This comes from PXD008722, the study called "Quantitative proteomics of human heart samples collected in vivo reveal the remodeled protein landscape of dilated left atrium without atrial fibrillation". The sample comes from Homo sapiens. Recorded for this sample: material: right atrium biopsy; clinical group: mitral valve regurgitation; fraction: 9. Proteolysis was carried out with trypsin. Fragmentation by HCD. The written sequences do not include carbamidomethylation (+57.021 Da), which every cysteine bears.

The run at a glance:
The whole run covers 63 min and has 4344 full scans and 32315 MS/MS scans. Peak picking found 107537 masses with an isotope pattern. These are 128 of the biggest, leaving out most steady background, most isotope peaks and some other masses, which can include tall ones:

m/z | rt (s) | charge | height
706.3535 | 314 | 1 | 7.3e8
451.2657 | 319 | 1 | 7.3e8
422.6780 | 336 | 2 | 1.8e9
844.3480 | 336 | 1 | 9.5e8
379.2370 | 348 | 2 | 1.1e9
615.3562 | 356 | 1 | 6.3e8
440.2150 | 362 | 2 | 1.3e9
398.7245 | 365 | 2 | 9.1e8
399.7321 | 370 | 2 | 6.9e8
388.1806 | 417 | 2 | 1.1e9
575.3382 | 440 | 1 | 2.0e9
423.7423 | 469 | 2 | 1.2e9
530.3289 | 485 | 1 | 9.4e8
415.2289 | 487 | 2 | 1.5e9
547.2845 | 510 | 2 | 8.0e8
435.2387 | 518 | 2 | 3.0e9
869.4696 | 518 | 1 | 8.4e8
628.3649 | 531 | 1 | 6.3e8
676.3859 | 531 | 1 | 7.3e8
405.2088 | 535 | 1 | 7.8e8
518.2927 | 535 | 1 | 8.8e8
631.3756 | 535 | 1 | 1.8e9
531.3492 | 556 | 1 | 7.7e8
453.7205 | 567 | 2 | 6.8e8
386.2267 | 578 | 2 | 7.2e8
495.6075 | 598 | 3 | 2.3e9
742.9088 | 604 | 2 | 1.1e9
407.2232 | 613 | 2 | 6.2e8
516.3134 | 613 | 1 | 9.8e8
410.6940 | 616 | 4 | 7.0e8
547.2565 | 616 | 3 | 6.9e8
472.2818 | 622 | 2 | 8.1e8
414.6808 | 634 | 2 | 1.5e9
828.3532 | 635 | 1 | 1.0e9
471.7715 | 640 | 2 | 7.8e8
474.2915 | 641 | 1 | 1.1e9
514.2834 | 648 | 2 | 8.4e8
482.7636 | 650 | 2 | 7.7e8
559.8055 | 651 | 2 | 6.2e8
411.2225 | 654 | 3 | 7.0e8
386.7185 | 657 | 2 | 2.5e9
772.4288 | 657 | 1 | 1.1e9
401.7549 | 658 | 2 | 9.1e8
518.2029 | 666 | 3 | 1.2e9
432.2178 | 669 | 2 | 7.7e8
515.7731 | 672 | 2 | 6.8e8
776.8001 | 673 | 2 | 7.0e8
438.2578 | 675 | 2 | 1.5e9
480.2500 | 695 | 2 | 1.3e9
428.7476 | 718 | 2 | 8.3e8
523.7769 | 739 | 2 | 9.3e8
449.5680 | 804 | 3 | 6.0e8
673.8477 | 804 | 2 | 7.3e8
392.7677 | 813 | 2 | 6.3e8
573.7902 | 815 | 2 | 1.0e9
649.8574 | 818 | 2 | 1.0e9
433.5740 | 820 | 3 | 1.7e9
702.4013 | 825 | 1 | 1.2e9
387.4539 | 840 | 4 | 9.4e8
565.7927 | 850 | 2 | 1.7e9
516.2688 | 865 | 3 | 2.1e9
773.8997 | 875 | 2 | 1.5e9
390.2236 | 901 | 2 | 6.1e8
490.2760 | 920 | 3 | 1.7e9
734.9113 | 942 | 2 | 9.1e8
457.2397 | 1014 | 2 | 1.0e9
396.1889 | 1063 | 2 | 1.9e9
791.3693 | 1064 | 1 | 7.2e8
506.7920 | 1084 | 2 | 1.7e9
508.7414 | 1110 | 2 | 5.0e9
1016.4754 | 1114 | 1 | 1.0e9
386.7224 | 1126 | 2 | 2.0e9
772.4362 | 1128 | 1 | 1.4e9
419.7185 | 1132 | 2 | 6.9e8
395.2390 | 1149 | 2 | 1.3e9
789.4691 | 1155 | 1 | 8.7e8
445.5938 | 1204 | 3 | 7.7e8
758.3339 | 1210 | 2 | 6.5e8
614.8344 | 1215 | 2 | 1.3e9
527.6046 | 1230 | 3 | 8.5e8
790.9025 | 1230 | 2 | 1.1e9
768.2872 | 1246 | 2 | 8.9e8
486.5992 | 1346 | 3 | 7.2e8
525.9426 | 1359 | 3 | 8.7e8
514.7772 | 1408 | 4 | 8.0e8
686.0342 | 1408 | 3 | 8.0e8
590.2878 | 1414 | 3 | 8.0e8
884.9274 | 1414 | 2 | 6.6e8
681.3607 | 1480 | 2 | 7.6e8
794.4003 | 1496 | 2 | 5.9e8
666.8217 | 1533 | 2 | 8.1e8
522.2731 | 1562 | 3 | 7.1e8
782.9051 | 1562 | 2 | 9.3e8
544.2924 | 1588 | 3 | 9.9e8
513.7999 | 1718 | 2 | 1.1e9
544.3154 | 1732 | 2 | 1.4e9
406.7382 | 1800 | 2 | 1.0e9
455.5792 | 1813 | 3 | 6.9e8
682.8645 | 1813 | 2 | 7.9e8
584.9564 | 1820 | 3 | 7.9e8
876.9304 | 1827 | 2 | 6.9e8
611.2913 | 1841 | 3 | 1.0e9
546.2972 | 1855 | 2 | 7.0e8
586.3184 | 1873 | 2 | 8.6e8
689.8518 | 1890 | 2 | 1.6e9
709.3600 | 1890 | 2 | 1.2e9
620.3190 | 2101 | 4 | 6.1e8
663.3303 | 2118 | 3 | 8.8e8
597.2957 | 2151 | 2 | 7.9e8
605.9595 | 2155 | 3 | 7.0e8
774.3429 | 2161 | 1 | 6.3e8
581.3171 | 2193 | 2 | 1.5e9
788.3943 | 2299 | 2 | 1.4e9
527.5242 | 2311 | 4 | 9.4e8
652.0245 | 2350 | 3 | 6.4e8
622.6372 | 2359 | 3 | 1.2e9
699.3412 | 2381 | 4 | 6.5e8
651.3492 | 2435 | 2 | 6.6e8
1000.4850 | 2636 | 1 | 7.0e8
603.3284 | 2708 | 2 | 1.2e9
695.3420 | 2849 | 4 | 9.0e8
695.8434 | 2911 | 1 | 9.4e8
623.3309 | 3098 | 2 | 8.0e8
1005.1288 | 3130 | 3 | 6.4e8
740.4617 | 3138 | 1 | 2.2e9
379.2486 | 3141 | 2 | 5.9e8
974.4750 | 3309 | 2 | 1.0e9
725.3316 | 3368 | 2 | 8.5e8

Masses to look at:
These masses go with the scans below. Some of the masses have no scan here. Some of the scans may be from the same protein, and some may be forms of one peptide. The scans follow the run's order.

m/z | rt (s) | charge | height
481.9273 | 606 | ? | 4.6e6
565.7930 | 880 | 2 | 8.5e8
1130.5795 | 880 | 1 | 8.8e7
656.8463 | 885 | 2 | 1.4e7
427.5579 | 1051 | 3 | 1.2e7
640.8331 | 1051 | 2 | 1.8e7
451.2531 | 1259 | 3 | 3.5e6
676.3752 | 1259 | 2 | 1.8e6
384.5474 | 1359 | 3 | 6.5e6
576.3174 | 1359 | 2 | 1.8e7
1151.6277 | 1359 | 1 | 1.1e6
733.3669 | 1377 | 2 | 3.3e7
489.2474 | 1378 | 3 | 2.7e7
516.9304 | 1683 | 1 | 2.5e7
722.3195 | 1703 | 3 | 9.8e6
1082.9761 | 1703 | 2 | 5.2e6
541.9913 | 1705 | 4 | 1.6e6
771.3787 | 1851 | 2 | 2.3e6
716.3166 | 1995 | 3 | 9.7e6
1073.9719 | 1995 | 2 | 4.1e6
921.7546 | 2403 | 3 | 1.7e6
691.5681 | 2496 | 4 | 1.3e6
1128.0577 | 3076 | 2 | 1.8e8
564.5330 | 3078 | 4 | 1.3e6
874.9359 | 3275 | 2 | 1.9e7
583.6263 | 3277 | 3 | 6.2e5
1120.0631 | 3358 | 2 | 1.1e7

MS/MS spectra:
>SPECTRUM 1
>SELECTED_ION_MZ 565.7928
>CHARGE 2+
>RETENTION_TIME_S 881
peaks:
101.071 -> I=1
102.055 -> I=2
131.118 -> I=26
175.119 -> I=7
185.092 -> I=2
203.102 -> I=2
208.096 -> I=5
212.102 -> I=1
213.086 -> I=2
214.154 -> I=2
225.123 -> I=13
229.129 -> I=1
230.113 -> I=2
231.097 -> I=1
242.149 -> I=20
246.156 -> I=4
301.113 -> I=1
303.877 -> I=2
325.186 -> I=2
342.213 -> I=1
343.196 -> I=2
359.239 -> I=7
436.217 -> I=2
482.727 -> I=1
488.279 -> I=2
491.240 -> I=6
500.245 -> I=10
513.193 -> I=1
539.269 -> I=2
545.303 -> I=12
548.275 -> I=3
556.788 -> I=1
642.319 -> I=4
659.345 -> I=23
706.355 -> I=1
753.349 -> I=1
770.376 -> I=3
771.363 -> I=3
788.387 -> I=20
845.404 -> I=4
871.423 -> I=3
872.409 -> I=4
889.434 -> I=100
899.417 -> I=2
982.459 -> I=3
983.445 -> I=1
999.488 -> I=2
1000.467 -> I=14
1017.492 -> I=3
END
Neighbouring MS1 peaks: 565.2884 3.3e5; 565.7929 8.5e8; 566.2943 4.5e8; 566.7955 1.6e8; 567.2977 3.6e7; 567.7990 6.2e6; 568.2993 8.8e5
Labelled peaks: 889.434 y8, 659.345 y6, 242.149 b2, 788.387 y7, 1000.467 y9-NH3, 225.123 b2-NH3, 545.303 y5, 500.245 y9-H2O(2+), 359.239 y3, 175.119 y1, 246.156 y2, 872.409 y8-NH3, 642.319 y6-NH3, 1017.492 y9, 871.423 y8-H2O, 771.363 y7-NH3, 770.376 y7-H2O, 343.196 b3, 488.279 y4, 999.488 y9-H2O, 213.086 internal TE-H2O, 325.186 b3-H2O, 214.154 a2, 102.055 imm(E), 436.217 y8-H2O(2+), 230.113 internal QT, 203.102 internal TE-CO, 231.097 internal TE, 101.071 imm(Q), 301.113 internal ENG, 342.213 y3-NH3, 229.129 y2-NH3, 212.102 internal QT-H2O, 556.788 precursor-H2O(2+)
Putative peptide: LQTENGELAR
Match probability: 0.99
Alternatives: nothing close
Protein: Myosin-6 (MYH6, P13533)

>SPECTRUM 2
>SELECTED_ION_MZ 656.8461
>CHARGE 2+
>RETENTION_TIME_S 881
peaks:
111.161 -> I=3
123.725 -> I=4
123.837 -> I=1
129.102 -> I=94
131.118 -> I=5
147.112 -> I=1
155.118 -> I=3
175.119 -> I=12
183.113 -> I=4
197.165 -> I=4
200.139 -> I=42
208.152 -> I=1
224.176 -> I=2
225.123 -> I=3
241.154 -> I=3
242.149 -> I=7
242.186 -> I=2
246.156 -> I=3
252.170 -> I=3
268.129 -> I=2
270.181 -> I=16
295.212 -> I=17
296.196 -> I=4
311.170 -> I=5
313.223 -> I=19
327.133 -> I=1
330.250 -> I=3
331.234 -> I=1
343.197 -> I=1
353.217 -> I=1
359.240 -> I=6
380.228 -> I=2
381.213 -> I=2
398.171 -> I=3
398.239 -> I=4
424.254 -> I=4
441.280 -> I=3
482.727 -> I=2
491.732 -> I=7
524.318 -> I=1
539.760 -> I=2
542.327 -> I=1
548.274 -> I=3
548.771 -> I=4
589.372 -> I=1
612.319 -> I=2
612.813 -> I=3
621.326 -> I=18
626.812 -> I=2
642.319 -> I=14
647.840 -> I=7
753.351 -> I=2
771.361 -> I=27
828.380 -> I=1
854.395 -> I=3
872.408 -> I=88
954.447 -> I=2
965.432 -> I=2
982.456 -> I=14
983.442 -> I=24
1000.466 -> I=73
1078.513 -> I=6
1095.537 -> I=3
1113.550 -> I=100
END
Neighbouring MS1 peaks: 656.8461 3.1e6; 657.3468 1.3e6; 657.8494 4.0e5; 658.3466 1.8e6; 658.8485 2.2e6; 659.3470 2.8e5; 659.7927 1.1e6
Relative to scan 1, the neutral mass is about 182.11 Da heavier. Recurring here: that scan's y1, y2 and y3.
Labelled peaks: 1113.550 y10, 872.408 y8, 1000.466 y9, 200.139 b2, 771.361 y7, 983.442 y9-NH3, 313.223 b3, 621.326 y11(2+), 295.212 b3-H2O, 982.456 y9-H2O, 642.319 y6, 175.119 y1, 647.840 precursor-H2O(2+), 491.732 y9-H2O(2+), 242.149 internal LQ, 359.240 y3, 183.113 b2-NH3, 548.771 y10-NH3(2+), 424.254 b4-NH3, 296.196 b3-NH3, 1095.537 y10-H2O, 854.395 y8-H2O, 612.813 y11-NH3(2+), 548.274 y10-H2O(2+), 441.280 b4, 246.156 y2, 753.351 y7-H2O, 612.319 y11-H2O(2+), 242.186 internal KL, 954.447 b9, 343.197 internal LQT, 542.327 b5, 524.318 b5-H2O
Putative peptide: AKLQTEN[-17.0265]GELAR
Match probability: 0.70
Alternatives: nothing close
Protein: Myosin-6 (MYH6, P13533), if the peptide is right

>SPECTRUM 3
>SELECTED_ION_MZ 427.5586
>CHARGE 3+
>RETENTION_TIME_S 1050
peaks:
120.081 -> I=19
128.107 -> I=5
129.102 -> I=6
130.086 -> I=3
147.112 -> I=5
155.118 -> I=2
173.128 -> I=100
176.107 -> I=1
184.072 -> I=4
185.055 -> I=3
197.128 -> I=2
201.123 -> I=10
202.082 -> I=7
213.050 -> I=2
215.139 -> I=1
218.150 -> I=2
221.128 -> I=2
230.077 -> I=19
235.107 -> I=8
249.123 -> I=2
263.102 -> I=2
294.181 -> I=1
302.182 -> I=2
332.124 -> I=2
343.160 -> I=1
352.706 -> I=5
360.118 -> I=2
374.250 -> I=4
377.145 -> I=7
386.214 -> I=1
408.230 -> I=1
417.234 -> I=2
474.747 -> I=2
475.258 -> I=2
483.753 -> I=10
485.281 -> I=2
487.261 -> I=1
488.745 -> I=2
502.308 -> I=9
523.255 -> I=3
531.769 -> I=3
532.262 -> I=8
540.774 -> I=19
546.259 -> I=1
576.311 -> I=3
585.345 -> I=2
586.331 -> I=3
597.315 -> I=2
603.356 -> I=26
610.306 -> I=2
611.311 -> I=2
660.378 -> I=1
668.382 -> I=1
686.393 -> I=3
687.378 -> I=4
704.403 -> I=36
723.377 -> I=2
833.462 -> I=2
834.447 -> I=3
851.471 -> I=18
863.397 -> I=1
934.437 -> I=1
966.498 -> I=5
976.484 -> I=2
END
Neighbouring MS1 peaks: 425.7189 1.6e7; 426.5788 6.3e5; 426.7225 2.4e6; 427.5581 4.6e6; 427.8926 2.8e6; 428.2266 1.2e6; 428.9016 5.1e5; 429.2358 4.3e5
Labelled peaks: 173.128 a2, 704.403 y6, 603.356 y5, 120.081 imm(F), 540.774 y9(2+), 230.077 internal ND, 851.471 y7, 201.123 b2, 483.753 y8(2+), 502.308 y4, 532.262 b9(2+), 235.107 internal DF-CO, 377.145 internal NDF, 202.082 internal ND-CO, 129.102 y1-H2O, 966.498 y8, 147.112 y1, 352.706 y6(2+), 374.250 y3, 687.378 y6-NH3, 130.086 y1-NH3, 523.255 b9-H2O(2+), 686.393 y6-H2O, 531.769 y9-H2O(2+), 586.331 y5-NH3, 834.447 y7-NH3, 417.234 y7-H2O(2+), 221.128 internal FT-CO, 302.182 y5(2+), 585.345 y5-H2O, 597.315 y10(2+), 218.150 y2, 263.102 internal DF, 249.123 internal FT, 474.747 y8-H2O(2+), 485.281 y4-NH3, 833.462 y7-H2O, 487.261 internal TTQR, 386.214 internal TQR, 343.160 internal LND
Putative peptide: SLNDFTTQRAK
Match probability: 0.99
Alternatives: nothing close
Protein: Myosin-6 (MYH6, P13533)

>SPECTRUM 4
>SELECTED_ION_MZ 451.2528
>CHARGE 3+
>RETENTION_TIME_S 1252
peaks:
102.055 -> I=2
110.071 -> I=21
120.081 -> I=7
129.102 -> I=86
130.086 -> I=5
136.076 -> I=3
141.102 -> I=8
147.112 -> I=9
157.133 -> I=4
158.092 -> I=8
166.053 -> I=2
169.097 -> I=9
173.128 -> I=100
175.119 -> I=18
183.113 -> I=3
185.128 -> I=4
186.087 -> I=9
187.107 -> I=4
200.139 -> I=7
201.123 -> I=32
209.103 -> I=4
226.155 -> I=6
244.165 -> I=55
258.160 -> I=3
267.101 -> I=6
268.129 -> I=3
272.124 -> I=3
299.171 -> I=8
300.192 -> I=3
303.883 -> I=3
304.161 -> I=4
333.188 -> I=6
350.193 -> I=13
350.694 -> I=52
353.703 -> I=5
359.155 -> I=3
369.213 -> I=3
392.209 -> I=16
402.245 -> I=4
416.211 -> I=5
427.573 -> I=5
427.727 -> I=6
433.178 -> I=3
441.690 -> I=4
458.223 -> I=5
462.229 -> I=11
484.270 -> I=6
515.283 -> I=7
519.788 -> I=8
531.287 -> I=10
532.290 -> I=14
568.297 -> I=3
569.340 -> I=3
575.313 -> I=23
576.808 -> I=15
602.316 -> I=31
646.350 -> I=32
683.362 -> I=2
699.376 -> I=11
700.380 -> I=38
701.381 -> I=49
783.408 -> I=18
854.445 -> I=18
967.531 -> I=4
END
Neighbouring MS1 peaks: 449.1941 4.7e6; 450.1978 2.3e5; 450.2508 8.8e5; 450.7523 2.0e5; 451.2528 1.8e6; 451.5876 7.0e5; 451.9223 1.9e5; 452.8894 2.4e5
Labelled peaks: 646.350 y6, 575.313 y5, 110.071 imm(H), 175.119 y1, 854.445 y8, 783.408 y7, 392.209 y7(2+), 576.808 y11(2+), 462.229 y4, 519.788 y10(2+), 299.171 internal NAL, 158.092 y1-NH3, 200.139 b2, 427.727 y8(2+), 333.188 y3, 484.270 y9(2+), 427.573 y12(3+), 353.703 b7(2+), 967.531 y9, 568.297 y11-NH3(2+), 569.340 b6, 183.113 b2-NH3
Putative peptide: AKNALAHALQ[+0.9840]SAR
Match probability: 0.99
Alternatives: nothing close
Protein: Myosin-6 (MYH6, P13533) (or a close relative)

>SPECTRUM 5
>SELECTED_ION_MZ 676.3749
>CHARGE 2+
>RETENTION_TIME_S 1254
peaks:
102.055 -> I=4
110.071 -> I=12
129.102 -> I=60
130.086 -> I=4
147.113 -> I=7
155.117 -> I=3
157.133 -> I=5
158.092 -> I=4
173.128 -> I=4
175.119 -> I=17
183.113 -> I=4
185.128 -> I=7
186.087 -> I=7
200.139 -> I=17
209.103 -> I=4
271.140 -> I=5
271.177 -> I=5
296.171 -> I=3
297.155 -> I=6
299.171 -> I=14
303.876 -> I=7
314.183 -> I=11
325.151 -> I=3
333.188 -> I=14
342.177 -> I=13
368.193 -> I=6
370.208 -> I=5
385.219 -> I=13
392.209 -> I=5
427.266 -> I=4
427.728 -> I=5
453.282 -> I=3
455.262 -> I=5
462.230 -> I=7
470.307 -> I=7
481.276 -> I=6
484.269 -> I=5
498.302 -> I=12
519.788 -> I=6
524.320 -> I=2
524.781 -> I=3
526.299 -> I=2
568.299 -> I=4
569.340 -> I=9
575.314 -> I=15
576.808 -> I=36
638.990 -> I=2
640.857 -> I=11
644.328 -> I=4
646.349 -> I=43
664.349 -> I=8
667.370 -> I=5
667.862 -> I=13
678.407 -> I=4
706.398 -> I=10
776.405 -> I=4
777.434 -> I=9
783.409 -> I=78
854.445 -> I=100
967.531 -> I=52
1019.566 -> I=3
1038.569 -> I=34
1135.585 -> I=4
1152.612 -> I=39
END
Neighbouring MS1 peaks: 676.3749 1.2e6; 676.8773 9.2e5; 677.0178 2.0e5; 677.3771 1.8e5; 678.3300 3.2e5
The same neutral mass as scan 4, in a different charge state and at about the same time. Recurring here: that scan's y7, y7(2+), y8, y8(2+), y9, y9(2+), y10(2+) and y11(2+).
Labelled peaks: 854.445 y8, 783.409 y7, 967.531 y9, 646.349 y6, 1152.612 y11, 576.808 y11(2+), 1038.569 y10, 200.139 b2, 175.119 y1, 575.314 y5, 299.171 internal NAL, 333.188 y3, 385.219 b4, 667.862 precursor-NH3(2+), 498.302 b5, 110.071 imm(H), 640.857 y12(2+), 314.183 b3, 706.398 b7, 777.434 b8, 569.340 b6, 470.307 a5, 186.087 internal NA, 185.128 internal AL, 462.230 y4, 519.788 y10(2+), 297.155 b3-NH3, 368.193 b4-NH3, 481.276 b5-NH3, 392.209 y7(2+), 427.728 y8(2+), 370.208 internal NALA, 484.269 y9(2+), 667.370 precursor-H2O(2+), 157.133 internal AL-CO, 427.266 internal KNAL, 568.299 y11-NH3(2+), 1135.585 y11-NH3, 158.092 y1-NH3, 209.103 internal AH, 183.113 b2-NH3, 678.407 a7, 296.171 b3-H2O, 1019.566 b10
Putative peptide: AKNALAHALQ[+0.9840]SAR
Match probability: 0.99
Alternatives: nothing close
Protein: Myosin-6 (MYH6, P13533) (or a close relative)

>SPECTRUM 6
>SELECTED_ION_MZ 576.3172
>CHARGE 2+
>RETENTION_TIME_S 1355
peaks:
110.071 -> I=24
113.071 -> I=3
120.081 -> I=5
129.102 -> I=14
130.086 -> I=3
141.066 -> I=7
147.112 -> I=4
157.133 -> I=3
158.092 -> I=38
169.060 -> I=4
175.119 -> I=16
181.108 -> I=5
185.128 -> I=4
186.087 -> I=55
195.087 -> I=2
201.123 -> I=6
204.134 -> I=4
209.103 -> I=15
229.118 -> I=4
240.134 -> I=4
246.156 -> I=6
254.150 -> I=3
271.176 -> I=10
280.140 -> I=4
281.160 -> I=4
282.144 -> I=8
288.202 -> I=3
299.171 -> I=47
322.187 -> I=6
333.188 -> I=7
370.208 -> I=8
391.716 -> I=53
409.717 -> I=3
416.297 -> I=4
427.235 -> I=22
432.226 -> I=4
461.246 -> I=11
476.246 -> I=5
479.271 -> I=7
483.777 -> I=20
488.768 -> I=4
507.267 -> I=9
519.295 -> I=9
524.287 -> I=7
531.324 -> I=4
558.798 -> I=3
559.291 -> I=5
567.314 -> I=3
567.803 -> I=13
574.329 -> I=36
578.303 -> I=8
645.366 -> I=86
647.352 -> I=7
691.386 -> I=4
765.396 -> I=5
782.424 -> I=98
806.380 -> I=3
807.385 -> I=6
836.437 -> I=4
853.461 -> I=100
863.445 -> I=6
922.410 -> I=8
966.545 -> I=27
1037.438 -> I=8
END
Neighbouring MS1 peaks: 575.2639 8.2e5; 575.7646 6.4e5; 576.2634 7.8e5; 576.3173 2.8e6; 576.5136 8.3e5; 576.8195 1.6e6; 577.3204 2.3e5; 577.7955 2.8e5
Labelled peaks: 853.461 y8, 782.424 y7, 645.366 y6, 186.087 b2, 391.716 y7(2+), 299.171 b3, 158.092 a2, 574.329 y5, 966.545 y9, 110.071 imm(H), 427.235 y8(2+), 483.777 y9(2+), 175.119 y1, 209.103 internal AH, 567.803 precursor-NH3(2+), 461.246 y4, 271.176 a3, 507.267 b5, 519.295 y10(2+), 282.144 b3-NH3, 370.208 b4, 578.303 b6, 333.188 y3, 479.271 a5, 246.156 y2, 322.187 internal LAH, 765.396 y7-NH3, 181.108 internal AH-CO, 281.160 b3-H2O, 691.386 b7, 836.437 y8-NH3, 185.128 internal AL, 169.060 b2-NH3, 280.140 internal AHA, 157.133 internal AL-CO, 567.314 precursor-H2O(2+)
Putative peptide: NALAHALQSAR
Match probability: 0.99
Alternatives: nothing close
Protein: Myosin-6 (MYH6, P13533) (or a close relative)

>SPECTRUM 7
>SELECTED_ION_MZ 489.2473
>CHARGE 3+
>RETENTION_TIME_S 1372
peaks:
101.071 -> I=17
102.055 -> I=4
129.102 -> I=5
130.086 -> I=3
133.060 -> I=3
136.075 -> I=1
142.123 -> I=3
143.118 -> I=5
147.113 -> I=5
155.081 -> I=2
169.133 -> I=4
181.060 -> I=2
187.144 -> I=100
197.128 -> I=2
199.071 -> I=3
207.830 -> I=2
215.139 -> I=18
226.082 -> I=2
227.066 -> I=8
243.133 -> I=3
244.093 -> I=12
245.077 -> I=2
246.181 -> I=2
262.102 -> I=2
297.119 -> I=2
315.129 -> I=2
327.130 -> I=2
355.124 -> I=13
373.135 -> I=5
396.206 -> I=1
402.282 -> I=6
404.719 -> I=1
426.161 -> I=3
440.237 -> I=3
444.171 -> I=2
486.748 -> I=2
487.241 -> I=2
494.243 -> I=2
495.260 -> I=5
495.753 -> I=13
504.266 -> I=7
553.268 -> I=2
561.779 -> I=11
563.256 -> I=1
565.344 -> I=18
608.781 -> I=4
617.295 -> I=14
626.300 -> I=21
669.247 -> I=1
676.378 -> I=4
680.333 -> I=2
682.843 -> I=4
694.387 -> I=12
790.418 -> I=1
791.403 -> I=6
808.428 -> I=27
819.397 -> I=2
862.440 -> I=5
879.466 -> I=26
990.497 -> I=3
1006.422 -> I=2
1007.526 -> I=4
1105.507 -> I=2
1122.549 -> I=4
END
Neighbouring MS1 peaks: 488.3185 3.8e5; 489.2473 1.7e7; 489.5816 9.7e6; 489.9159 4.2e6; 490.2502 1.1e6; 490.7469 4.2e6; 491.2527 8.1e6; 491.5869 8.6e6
Labelled peaks: 187.144 a2, 808.428 y6, 879.466 y7, 626.300 y10(2+), 215.139 b2, 565.344 y4, 101.071 imm(Q), 617.295 y10-H2O(2+), 355.124 internal EDQ-H2O, 495.753 y8-NH3(2+), 694.387 y5, 244.093 internal DQ, 561.779 y9(2+), 227.066 internal ED-H2O, 504.266 y8(2+), 791.403 y6-NH3, 402.282 y3, 373.135 internal EDQ, 495.260 y8-H2O(2+), 147.113 y1, 862.440 y7-NH3, 129.102 y1-H2O, 1122.549 y9, 682.843 y11(2+), 102.055 imm(E), 1007.526 y8, 676.378 y5-H2O, 130.086 y1-NH3, 243.133 internal LE, 990.497 y8-NH3, 440.237 y7(2+), 246.181 y2, 245.077 internal ED, 197.128 b2-H2O, 315.129 internal DQA, 444.171 internal EDQA, 553.268 y9-NH3(2+), 790.418 y6-H2O, 136.075 imm(Y), 404.719 y6(2+), 563.256 internal NEYR, 396.206 y6-NH3(2+)
Putative peptide: TLEDQANEYRVK
Match probability: 0.99
Alternatives: nothing close
Protein: Myosin-6 (MYH6, P13533)

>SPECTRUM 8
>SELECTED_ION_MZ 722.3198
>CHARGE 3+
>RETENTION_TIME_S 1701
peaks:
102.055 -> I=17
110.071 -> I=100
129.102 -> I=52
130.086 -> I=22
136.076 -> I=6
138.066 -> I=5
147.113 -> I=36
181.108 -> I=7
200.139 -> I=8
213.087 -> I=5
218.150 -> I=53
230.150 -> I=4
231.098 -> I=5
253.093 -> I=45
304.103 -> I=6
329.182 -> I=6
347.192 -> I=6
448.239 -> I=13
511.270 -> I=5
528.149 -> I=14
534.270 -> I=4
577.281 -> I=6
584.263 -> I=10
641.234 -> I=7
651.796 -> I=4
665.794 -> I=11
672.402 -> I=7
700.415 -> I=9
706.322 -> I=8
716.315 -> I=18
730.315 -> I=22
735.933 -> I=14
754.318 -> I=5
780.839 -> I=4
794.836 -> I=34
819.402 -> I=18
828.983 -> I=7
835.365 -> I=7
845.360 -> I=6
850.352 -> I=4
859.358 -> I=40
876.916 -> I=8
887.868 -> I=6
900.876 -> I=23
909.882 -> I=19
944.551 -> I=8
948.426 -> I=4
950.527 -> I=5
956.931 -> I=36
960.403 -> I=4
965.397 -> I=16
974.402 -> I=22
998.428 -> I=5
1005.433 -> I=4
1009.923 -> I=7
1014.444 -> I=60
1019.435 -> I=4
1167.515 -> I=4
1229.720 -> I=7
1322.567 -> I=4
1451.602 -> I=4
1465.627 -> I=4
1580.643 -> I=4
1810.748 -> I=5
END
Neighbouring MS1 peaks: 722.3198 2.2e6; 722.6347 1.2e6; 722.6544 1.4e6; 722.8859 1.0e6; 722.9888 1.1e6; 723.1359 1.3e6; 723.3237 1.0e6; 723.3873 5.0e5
Labelled peaks: 110.071 imm(H), 1014.444 y16(2+), 218.150 y2, 129.102 y1-H2O, 253.093 b2, 859.358 b13(2+), 147.113 y1, 956.931 y15(2+), 794.836 b12(2+), 900.876 b14-H2O(2+), 974.402 b15(2+), 730.315 b11(2+), 130.086 y1-NH3, 909.882 b14(2+), 819.402 y13(2+), 716.315 precursor-H2O(3+), 102.055 imm(E), 965.397 b15-H2O(2+), 528.149 b4, 448.239 y4, 665.794 b10(2+), 584.263 b9(2+), 200.139 y2-H2O, 706.322 y6, 876.916 y14(2+), 1009.923 b16(2+), 835.365 y7, 641.234 b5, 347.192 y3, 329.182 y3-H2O, 136.076 imm(Y), 577.281 y5, 998.428 y8, 231.098 internal ET, 754.318 b6, 213.087 internal ET-H2O, 1167.515 b9, 1005.433 y16-H2O(2+), 850.352 b13-H2O(2+), 948.426 y15-NH3(2+)
Putative peptide: HDCDLLREQYEEETEAK
Match probability: 0.99
Alternatives: nothing close
Protein: Myosin-6 (MYH6, P13533) (or a close relative)

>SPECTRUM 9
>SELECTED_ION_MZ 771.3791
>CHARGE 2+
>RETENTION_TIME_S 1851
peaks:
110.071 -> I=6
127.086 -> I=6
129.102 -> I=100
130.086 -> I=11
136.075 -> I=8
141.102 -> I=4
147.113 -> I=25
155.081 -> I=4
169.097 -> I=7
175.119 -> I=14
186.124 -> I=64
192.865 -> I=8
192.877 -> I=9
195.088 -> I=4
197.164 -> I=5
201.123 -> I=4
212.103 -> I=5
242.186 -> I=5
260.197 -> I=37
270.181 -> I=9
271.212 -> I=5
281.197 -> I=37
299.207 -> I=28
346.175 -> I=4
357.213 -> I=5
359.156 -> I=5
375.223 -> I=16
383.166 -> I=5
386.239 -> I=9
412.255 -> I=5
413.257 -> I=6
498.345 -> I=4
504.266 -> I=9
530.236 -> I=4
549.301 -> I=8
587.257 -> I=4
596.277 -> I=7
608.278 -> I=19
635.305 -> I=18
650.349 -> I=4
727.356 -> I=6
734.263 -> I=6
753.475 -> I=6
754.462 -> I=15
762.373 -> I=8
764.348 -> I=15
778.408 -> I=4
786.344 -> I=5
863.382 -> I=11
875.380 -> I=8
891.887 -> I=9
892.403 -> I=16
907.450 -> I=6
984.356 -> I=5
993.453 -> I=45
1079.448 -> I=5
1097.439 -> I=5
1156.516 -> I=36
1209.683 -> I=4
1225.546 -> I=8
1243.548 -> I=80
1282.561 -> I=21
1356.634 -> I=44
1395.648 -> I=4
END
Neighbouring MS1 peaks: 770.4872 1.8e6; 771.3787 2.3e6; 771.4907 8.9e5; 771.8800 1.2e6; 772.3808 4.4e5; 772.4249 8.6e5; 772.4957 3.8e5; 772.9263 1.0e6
Labelled peaks: 129.102 y1-H2O, 1243.548 y10, 186.124 b2, 993.453 y8, 1356.634 y11, 260.197 y2, 281.197 b3-H2O, 1156.516 y9, 299.207 b3, 147.113 y1, 1282.561 b11, 635.305 y5, 892.403 y7, 375.223 y3, 764.348 y6, 130.086 y1-NH3, 386.239 b4, 504.266 y4, 1225.546 y10-H2O, 762.373 precursor-H2O(2+), 549.301 b5, 875.380 y7-NH3, 136.075 imm(Y), 169.097 b2-NH3, 907.450 b8, 242.186 y2-H2O, 271.212 a3, 359.156 internal TQQ[+0.9840], 357.213 y3-H2O, 1395.648 b12, 650.349 b6, 201.123 internal LS, 778.408 b7
Putative peptide: GKLSYTQQ[+0.9840]MEDLK
Match probability: 0.99
Alternatives: nothing close
Protein: Myosin-6 (MYH6, P13533)

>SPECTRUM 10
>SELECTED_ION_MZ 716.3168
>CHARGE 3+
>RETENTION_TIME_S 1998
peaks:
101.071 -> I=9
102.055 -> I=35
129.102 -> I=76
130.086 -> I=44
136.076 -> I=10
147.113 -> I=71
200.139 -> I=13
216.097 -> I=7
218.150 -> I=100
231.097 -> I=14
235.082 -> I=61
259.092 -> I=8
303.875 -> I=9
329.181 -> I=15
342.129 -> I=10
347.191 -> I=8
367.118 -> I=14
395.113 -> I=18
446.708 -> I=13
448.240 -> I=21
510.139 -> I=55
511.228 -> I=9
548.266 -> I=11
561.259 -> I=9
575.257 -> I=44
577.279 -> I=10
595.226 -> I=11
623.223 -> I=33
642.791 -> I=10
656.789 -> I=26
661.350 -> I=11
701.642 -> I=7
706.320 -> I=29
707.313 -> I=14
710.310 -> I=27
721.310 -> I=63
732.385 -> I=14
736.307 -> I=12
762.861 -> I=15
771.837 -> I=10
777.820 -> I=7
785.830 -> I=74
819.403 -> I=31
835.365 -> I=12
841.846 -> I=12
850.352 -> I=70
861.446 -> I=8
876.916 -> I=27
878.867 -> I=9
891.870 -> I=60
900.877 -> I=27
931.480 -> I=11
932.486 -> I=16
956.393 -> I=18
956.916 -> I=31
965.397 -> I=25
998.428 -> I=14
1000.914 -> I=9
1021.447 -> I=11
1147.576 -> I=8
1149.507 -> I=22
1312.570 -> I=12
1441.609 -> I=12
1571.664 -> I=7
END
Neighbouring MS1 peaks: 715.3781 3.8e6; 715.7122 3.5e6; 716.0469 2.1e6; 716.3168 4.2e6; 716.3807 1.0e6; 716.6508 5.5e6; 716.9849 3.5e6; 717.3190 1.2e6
Relative to scan 8, this peptide measures about 18.01 Da lighter. The peaks in common include scan 8's y3, y4, y5, y6, y7, y8, y13(2+) and y14(2+). Moved by the same mass: scan 8's b2 to 235.082, b4 to 510.139, b5 to 623.223, b6 to 736.307, b9 to 1149.507.
Labelled peaks: 218.150 y2, 129.102 y1-H2O, 785.830 b12(2+), 147.113 y1, 850.352 b13(2+), 721.310 b11(2+), 235.082 b2, 891.870 b14-H2O(2+), 510.139 b4, 575.257 b9(2+), 130.086 y1-NH3, 102.055 imm(E), 623.223 b5, 819.403 y13(2+), 706.320 y6, 876.916 y14(2+), 710.310 precursor-H2O(3+), 900.877 b14(2+), 656.789 b10(2+), 965.397 b15(2+), 1149.507 b9, 448.240 y4, 395.113 b3, 956.393 b15-H2O(2+), 762.861 y12(2+), 329.181 y3-H2O, 998.428 y8, 367.118 a3, 231.097 internal ET, 446.708 b7(2+), 200.139 y2-H2O, 1312.570 b10, 841.846 b13-NH3(2+), 736.307 b6, 835.365 y7, 1441.609 b11, 1021.447 b8, 595.226 a5, 136.076 imm(Y), 577.279 y5, 101.071 imm(Q), 1000.914 b16(2+), 511.228 b8(2+), 347.191 y3, 259.092 internal EE
Putative peptide: HD[-18.0106]CDLLREQYEEETEAK
Match probability: 0.90
Alternatives: nothing close
Protein: Myosin-6 (MYH6, P13533) (or a close relative)

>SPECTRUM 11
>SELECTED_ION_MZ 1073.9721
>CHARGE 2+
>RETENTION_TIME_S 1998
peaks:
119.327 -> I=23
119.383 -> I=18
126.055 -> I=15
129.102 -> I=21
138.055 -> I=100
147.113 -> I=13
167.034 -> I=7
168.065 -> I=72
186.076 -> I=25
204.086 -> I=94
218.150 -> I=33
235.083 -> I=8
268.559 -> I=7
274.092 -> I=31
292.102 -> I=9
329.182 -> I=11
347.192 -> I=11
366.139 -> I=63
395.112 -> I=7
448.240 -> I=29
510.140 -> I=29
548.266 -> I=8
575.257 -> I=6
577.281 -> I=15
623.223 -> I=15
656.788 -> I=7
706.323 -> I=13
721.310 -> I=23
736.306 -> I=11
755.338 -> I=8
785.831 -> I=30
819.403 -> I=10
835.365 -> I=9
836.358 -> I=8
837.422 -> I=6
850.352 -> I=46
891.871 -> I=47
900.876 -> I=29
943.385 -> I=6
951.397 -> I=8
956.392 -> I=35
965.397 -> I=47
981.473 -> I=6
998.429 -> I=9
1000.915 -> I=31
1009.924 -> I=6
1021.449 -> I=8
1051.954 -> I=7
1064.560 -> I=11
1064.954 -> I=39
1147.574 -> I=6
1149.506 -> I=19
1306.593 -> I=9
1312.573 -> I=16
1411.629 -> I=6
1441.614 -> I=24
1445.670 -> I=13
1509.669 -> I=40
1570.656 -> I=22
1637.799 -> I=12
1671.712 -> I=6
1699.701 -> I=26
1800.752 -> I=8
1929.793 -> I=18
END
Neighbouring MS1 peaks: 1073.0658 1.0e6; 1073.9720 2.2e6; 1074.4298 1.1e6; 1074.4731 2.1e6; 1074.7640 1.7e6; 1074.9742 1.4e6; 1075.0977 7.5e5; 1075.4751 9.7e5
The same neutral mass as scan 10, in a different charge state and at about the same time. Shared peaks include scan 10's y2, y3, y4, y5, y6, y7, y8 and y13(2+).
Labelled peaks: 891.871 b14-H2O(2+), 965.397 b15(2+), 850.352 b13(2+), 1064.954 precursor-H2O(2+), 956.392 b15-H2O(2+), 218.150 y2, 1000.915 b16(2+), 785.831 b12(2+), 900.876 b14(2+), 510.140 b4, 448.240 y4, 1699.701 b13, 1441.614 b11, 721.310 b11(2+), 1570.656 b12, 129.102 y1-H2O, 1149.506 b9, 1929.793 b15, 1312.573 b10, 623.223 b5, 577.281 y5, 706.323 y6, 147.113 y1, 1637.799 y13, 329.182 y3-H2O, 347.192 y3, 736.306 b6, 819.403 y13(2+), 998.429 y8, 835.365 y7, 1021.449 b8, 235.083 b2, 1800.752 b14, 656.788 b10(2+), 395.112 b3, 575.257 b9(2+), 1671.712 a13, 1411.629 y11
Putative peptide: HD[-18.0106]CDLLREQYEEETEAK
Match probability: 0.75
Alternatives: HDCD[-18.0106]LLREQYEEETEAK, 0.10
The fragments leave the site open.
Protein: Myosin-6 (MYH6, P13533) (or a close relative)

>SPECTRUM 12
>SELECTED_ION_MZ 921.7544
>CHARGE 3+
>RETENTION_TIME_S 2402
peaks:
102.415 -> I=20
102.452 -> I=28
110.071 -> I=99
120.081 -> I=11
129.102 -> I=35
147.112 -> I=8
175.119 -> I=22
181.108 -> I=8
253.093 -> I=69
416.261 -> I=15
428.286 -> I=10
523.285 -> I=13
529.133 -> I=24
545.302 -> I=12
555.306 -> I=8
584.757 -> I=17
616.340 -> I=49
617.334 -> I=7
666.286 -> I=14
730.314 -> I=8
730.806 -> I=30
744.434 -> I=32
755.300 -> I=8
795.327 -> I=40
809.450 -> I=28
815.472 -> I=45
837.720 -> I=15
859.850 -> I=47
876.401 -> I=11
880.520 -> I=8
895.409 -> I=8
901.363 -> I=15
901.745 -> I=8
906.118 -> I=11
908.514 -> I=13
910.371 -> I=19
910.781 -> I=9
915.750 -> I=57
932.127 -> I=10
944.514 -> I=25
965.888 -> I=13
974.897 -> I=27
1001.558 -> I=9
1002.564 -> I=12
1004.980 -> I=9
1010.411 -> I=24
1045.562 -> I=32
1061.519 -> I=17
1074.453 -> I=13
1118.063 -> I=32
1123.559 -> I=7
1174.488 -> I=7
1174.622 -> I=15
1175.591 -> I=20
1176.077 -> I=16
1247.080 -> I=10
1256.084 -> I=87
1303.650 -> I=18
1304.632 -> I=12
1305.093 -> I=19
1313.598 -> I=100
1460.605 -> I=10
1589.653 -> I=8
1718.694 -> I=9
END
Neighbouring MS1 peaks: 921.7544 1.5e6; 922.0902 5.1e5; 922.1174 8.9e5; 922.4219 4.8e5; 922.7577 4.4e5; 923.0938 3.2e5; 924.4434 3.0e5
Labelled peaks: no ion series assigned
Putative peptide: no confident match

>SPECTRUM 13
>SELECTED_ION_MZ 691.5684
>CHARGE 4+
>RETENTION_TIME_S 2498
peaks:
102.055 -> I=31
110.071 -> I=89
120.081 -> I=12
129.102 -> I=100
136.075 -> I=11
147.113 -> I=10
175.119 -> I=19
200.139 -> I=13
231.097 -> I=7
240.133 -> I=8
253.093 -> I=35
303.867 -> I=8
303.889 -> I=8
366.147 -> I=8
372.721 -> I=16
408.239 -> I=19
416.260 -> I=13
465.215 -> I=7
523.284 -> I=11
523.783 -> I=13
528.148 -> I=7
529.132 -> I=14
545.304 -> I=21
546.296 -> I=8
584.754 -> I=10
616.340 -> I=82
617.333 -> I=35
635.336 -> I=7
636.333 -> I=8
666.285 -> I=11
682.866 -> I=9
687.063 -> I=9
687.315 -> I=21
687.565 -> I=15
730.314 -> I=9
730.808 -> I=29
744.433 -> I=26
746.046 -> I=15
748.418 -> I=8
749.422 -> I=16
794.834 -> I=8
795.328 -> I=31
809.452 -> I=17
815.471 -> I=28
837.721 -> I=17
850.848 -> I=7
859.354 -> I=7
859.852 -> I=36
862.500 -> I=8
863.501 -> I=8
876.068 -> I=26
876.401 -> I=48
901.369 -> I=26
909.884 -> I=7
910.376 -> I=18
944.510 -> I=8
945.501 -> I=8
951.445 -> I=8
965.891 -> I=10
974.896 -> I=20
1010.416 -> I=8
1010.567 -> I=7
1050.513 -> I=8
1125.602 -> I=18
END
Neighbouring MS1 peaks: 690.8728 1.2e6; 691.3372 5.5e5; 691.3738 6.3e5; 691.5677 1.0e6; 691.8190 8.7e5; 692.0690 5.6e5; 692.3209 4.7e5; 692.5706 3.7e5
Labelled peaks: 110.071 imm(H), 616.340 y5, 876.401 y21(3+) M+1, 859.852 b13(2+), 253.093 b2, 795.328 b12(2+), 102.055 imm(E), 730.808 b11(2+), 815.471 y7, 876.068 y21(3+), 901.369 b14-H2O(2+), 744.433 y6, 687.315 precursor-NH3(4+), 545.304 y4, 974.896 b15(2+), 175.119 y1, 408.239 y7(2+), 910.376 b14(2+), 837.721 y20(3+), 372.721 y6(2+), 746.046 y18(3+), 687.565 precursor-NH3(4+) M+1, 416.260 y3, 200.139 internal AK, 523.783 y9(2+) M+1, 523.284 y9(2+), 136.075 imm(Y), 666.285 b10(2+), 584.754 b9(2+), 965.891 b15-H2O(2+), 687.063 precursor-H2O(4+), 944.510 y8, 1010.416 b16(2+), 231.097 internal ET, 528.148 b4, 850.848 b13-H2O(2+)
Putative peptide: HDCDLLREQ[+0.9840]YEEETEAKAELQR
Match probability: 0.90
Alternatives: nothing close
Protein: Myosin-6 (MYH6, P13533) (or a close relative)

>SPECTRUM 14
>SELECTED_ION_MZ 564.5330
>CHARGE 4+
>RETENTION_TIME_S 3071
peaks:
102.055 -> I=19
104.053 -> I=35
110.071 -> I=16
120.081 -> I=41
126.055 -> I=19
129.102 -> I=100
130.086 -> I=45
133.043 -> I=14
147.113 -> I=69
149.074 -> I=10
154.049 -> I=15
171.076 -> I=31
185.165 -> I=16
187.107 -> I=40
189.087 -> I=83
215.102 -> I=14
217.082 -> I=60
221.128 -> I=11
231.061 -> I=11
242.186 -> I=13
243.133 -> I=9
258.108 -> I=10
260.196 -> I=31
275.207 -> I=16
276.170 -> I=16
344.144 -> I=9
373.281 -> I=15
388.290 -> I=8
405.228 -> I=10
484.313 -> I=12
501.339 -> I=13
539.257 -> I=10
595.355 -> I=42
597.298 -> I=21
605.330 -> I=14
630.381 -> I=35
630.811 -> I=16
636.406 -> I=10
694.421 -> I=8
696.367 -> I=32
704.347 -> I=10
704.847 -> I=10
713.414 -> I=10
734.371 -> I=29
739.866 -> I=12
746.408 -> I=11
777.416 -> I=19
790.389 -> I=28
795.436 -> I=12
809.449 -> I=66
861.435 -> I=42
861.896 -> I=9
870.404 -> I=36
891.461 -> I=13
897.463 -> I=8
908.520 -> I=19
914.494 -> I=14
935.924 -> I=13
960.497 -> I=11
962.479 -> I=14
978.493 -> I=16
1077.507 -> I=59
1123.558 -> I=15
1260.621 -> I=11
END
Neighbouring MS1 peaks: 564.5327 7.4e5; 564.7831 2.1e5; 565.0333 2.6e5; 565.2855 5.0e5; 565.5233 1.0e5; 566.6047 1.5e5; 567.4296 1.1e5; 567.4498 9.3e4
Labelled peaks: 129.102 y1-H2O, 189.087 a2, 147.113 y1, 217.082 b2, 1077.507 b9, 130.086 y1-NH3, 120.081 imm(F), 187.107 internal DV-CO, 630.381 y5, 104.053 imm(M), 260.196 y2, 734.371 b6, 102.055 imm(E), 777.416 y6, 276.170 internal FK, 978.493 y8, 373.281 y3, 215.102 internal DV, 605.330 b5, 962.479 b8, 914.494 y8-CH4SO, 891.461 y7, 501.339 y4, 242.186 y2-H2O, 484.313 y4-NH3, 231.061 internal DD, 258.108 internal EQ, 539.257 b9(2+), 713.414 y6-CH4SO, 344.144 internal LDD, 243.133 internal LE
Putative peptide: SEFKLELDDVTSNM[+15.9949]EQIIK
Match probability: 0.99
Alternatives: nothing close
Protein: Myosin-6 (MYH6, P13533) (or a close relative)

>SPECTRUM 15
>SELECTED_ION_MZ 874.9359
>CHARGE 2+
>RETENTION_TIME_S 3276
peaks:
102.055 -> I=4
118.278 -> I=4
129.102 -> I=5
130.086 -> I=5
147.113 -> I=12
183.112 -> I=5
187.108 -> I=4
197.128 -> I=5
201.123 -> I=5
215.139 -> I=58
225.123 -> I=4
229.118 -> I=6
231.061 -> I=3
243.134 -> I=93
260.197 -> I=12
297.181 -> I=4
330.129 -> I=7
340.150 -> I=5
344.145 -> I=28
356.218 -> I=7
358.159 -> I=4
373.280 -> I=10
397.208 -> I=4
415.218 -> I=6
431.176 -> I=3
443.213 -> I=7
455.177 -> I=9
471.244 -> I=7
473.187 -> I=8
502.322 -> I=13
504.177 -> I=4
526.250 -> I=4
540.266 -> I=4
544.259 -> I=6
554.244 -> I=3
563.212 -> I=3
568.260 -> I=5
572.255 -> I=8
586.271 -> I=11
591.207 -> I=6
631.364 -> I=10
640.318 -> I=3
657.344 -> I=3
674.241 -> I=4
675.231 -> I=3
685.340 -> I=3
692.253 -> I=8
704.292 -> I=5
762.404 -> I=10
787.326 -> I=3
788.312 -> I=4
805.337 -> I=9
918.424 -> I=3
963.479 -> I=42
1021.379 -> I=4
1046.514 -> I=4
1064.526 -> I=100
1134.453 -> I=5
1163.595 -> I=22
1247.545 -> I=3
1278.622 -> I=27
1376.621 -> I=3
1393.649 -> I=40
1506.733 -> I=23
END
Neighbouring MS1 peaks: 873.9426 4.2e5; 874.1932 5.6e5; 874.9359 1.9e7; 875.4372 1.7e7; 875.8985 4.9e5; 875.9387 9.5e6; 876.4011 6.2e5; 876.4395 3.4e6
Relative to scan 14, the neutral mass is about 506.25 Da lighter. The peaks in common include scan 14's y1, y2 and y3.
Labelled peaks: 1064.526 y9, 243.134 b2, 215.139 a2, 963.479 y8, 1393.649 y12, 344.145 internal LDD, 1278.622 y11, 1506.733 y13, 1163.595 y10, 502.322 y4, 260.197 y2, 147.113 y1, 586.271 b5, 762.404 y6, 631.364 y5, 373.280 y3, 473.187 internal ELDD, 443.213 internal LDDV, 356.218 b3, 330.129 internal DDV, 471.244 b4, 229.118 internal LD, 130.086 y1-NH3, 568.260 b5-H2O, 201.123 internal VT, 183.112 internal VT-H2O, 340.150 internal ELD-H2O, 129.102 y1-H2O, 1046.514 y9-H2O, 102.055 imm(E), 358.159 internal ELD, 504.177 internal NMEQ[+0.9840], 225.123 b2-H2O, 657.344 a6, 1376.621 y12-NH3, 431.176 internal DDVT, 685.340 b6, 1247.545 b11, 231.061 internal DD
Putative peptide: LELDDVTSNMEQ[+0.9840]IIK
Match probability: 0.99
Alternatives: nothing close
Protein: Myosin-6 (MYH6, P13533) (or a close relative)

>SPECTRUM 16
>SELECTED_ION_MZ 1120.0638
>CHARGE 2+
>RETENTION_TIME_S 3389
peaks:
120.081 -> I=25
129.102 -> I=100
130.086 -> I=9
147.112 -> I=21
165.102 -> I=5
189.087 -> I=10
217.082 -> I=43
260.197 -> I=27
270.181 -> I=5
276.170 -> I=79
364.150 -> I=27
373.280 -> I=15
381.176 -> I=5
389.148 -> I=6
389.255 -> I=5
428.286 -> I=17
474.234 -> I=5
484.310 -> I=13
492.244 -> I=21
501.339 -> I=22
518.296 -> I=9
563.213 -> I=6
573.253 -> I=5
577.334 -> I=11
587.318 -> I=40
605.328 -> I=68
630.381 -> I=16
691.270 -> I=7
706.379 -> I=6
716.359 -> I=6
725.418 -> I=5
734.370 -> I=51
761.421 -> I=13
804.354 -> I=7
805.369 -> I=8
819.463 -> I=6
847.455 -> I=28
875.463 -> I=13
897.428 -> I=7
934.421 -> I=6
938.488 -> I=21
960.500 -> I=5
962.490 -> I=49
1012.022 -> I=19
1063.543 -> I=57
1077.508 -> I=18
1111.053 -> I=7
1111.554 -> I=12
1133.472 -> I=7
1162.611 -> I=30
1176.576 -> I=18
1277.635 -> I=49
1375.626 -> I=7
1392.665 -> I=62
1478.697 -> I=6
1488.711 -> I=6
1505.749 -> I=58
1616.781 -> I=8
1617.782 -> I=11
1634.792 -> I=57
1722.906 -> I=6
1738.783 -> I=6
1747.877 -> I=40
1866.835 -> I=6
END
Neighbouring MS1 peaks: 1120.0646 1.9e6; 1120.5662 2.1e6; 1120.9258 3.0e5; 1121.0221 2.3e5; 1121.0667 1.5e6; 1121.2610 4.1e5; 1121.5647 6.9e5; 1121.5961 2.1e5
Relative to scan 14, this peptide measures about 15.99 Da lighter. Recurring here: that scan's b6, b8, b9, y1, y2, y3, y4 and y5. Moved by the same mass: scan 14's y6 to 761.421, y7 to 875.463.
Labelled peaks: 129.102 y1-H2O, 276.170 internal FK, 605.328 b5, 1392.665 y12, 1505.749 y13, 1634.792 y14, 1063.543 y9, 734.370 b6, 1277.635 b11, 962.490 b8, 217.082 b2, 587.318 b5-H2O, 1747.877 y15, 1162.611 y10, 847.455 b7, 260.197 y2, 364.150 b3, 120.081 imm(F), 501.339 y4, 492.244 b4, 147.112 y1, 938.488 y16(2+), 1012.022 y17(2+), 1176.576 b10, 1077.508 b9, 630.381 y5, 373.280 y3, 875.463 y7, 484.310 y4-NH3, 761.421 y6, 1111.554 precursor-NH3(2+), 1617.782 y14-H2O M+1, 577.334 a5, 189.087 a2, 518.296 internal EFKL, 130.086 y1-NH3, 1616.781 y14-H2O, 805.369 b14(2+), 1375.626 y12-NH3, 1111.053 precursor-H2O(2+), 716.359 b6-H2O, 1738.783 b15, 706.379 a6, 389.148 internal MEQ, 1488.711 y13-NH3, 1866.835 b16, 1478.697 b13, 819.463 a7, 474.234 b4-H2O, 389.255 internal FKL
Putative peptide: SEFKLELDDVTSNMEQIIK
Match probability: 0.99
Alternatives: nothing close
Protein: Myosin-6 (MYH6, P13533) (or a close relative)

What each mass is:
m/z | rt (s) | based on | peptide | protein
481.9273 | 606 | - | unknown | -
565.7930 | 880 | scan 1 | LQTENGELAR | MYH6
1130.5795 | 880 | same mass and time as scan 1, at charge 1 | LQTENGELAR | MYH6
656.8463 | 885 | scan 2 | AKLQTEN[-17.0265]GELAR (uncertain) | MYH6, if the peptide is right
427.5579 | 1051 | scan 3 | SLNDFTTQRAK | MYH6
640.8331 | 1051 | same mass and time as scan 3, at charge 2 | SLNDFTTQRAK | MYH6
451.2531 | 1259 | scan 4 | AKNALAHALQ[+0.9840]SAR | MYH6 (or a close relative)
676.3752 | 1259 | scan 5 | AKNALAHALQ[+0.9840]SAR | MYH6 (or a close relative)
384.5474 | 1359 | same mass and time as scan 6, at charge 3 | NALAHALQSAR | MYH6 (or a close relative)
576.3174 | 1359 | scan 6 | NALAHALQSAR | MYH6 (or a close relative)
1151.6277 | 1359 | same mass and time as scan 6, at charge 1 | NALAHALQSAR | MYH6 (or a close relative)
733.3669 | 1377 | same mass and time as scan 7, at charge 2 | TLEDQANEYRVK | MYH6
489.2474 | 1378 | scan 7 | TLEDQANEYRVK | MYH6
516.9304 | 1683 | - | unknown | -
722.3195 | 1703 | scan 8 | HDCDLLREQYEEETEAK | MYH6 (or a close relative)
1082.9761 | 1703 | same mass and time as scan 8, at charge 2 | HDCDLLREQYEEETEAK | MYH6 (or a close relative)
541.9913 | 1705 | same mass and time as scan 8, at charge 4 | HDCDLLREQYEEETEAK | MYH6 (or a close relative)
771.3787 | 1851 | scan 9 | GKLSYTQQ[+0.9840]MEDLK | MYH6
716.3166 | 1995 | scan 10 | HD[-18.0106]CDLLREQYEEETEAK | MYH6 (or a close relative)
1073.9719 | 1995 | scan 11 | HD[-18.0106]CDLLREQYEEETEAK (site uncertain) | MYH6 (or a close relative)
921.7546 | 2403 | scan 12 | unknown | -
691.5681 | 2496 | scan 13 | HDCDLLREQ[+0.9840]YEEETEAKAELQR | MYH6 (or a close relative)
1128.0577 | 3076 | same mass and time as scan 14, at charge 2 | SEFKLELDDVTSNM[+15.9949]EQIIK | MYH6 (or a close relative)
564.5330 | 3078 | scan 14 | SEFKLELDDVTSNM[+15.9949]EQIIK | MYH6 (or a close relative)
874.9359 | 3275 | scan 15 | LELDDVTSNMEQ[+0.9840]IIK | MYH6 (or a close relative)
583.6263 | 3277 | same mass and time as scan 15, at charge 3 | LELDDVTSNMEQ[+0.9840]IIK | MYH6 (or a close relative)
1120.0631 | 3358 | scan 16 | SEFKLELDDVTSNMEQIIK | MYH6 (or a close relative)

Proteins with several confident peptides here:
- Scans 1, 3, 4, 5, 6, 7, 8, 9, 10, 11, 13, 14, 15 and 16: 10 peptides of Myosin-6 (MYH6, P13533). These scans cover residues 1224-1242, 1253-1264, 1271-1291, 1306-1318 and 1327-1361 of its 1939 residues. 6 of the peptides could also come from a close relative. Scan 2 may belong here too.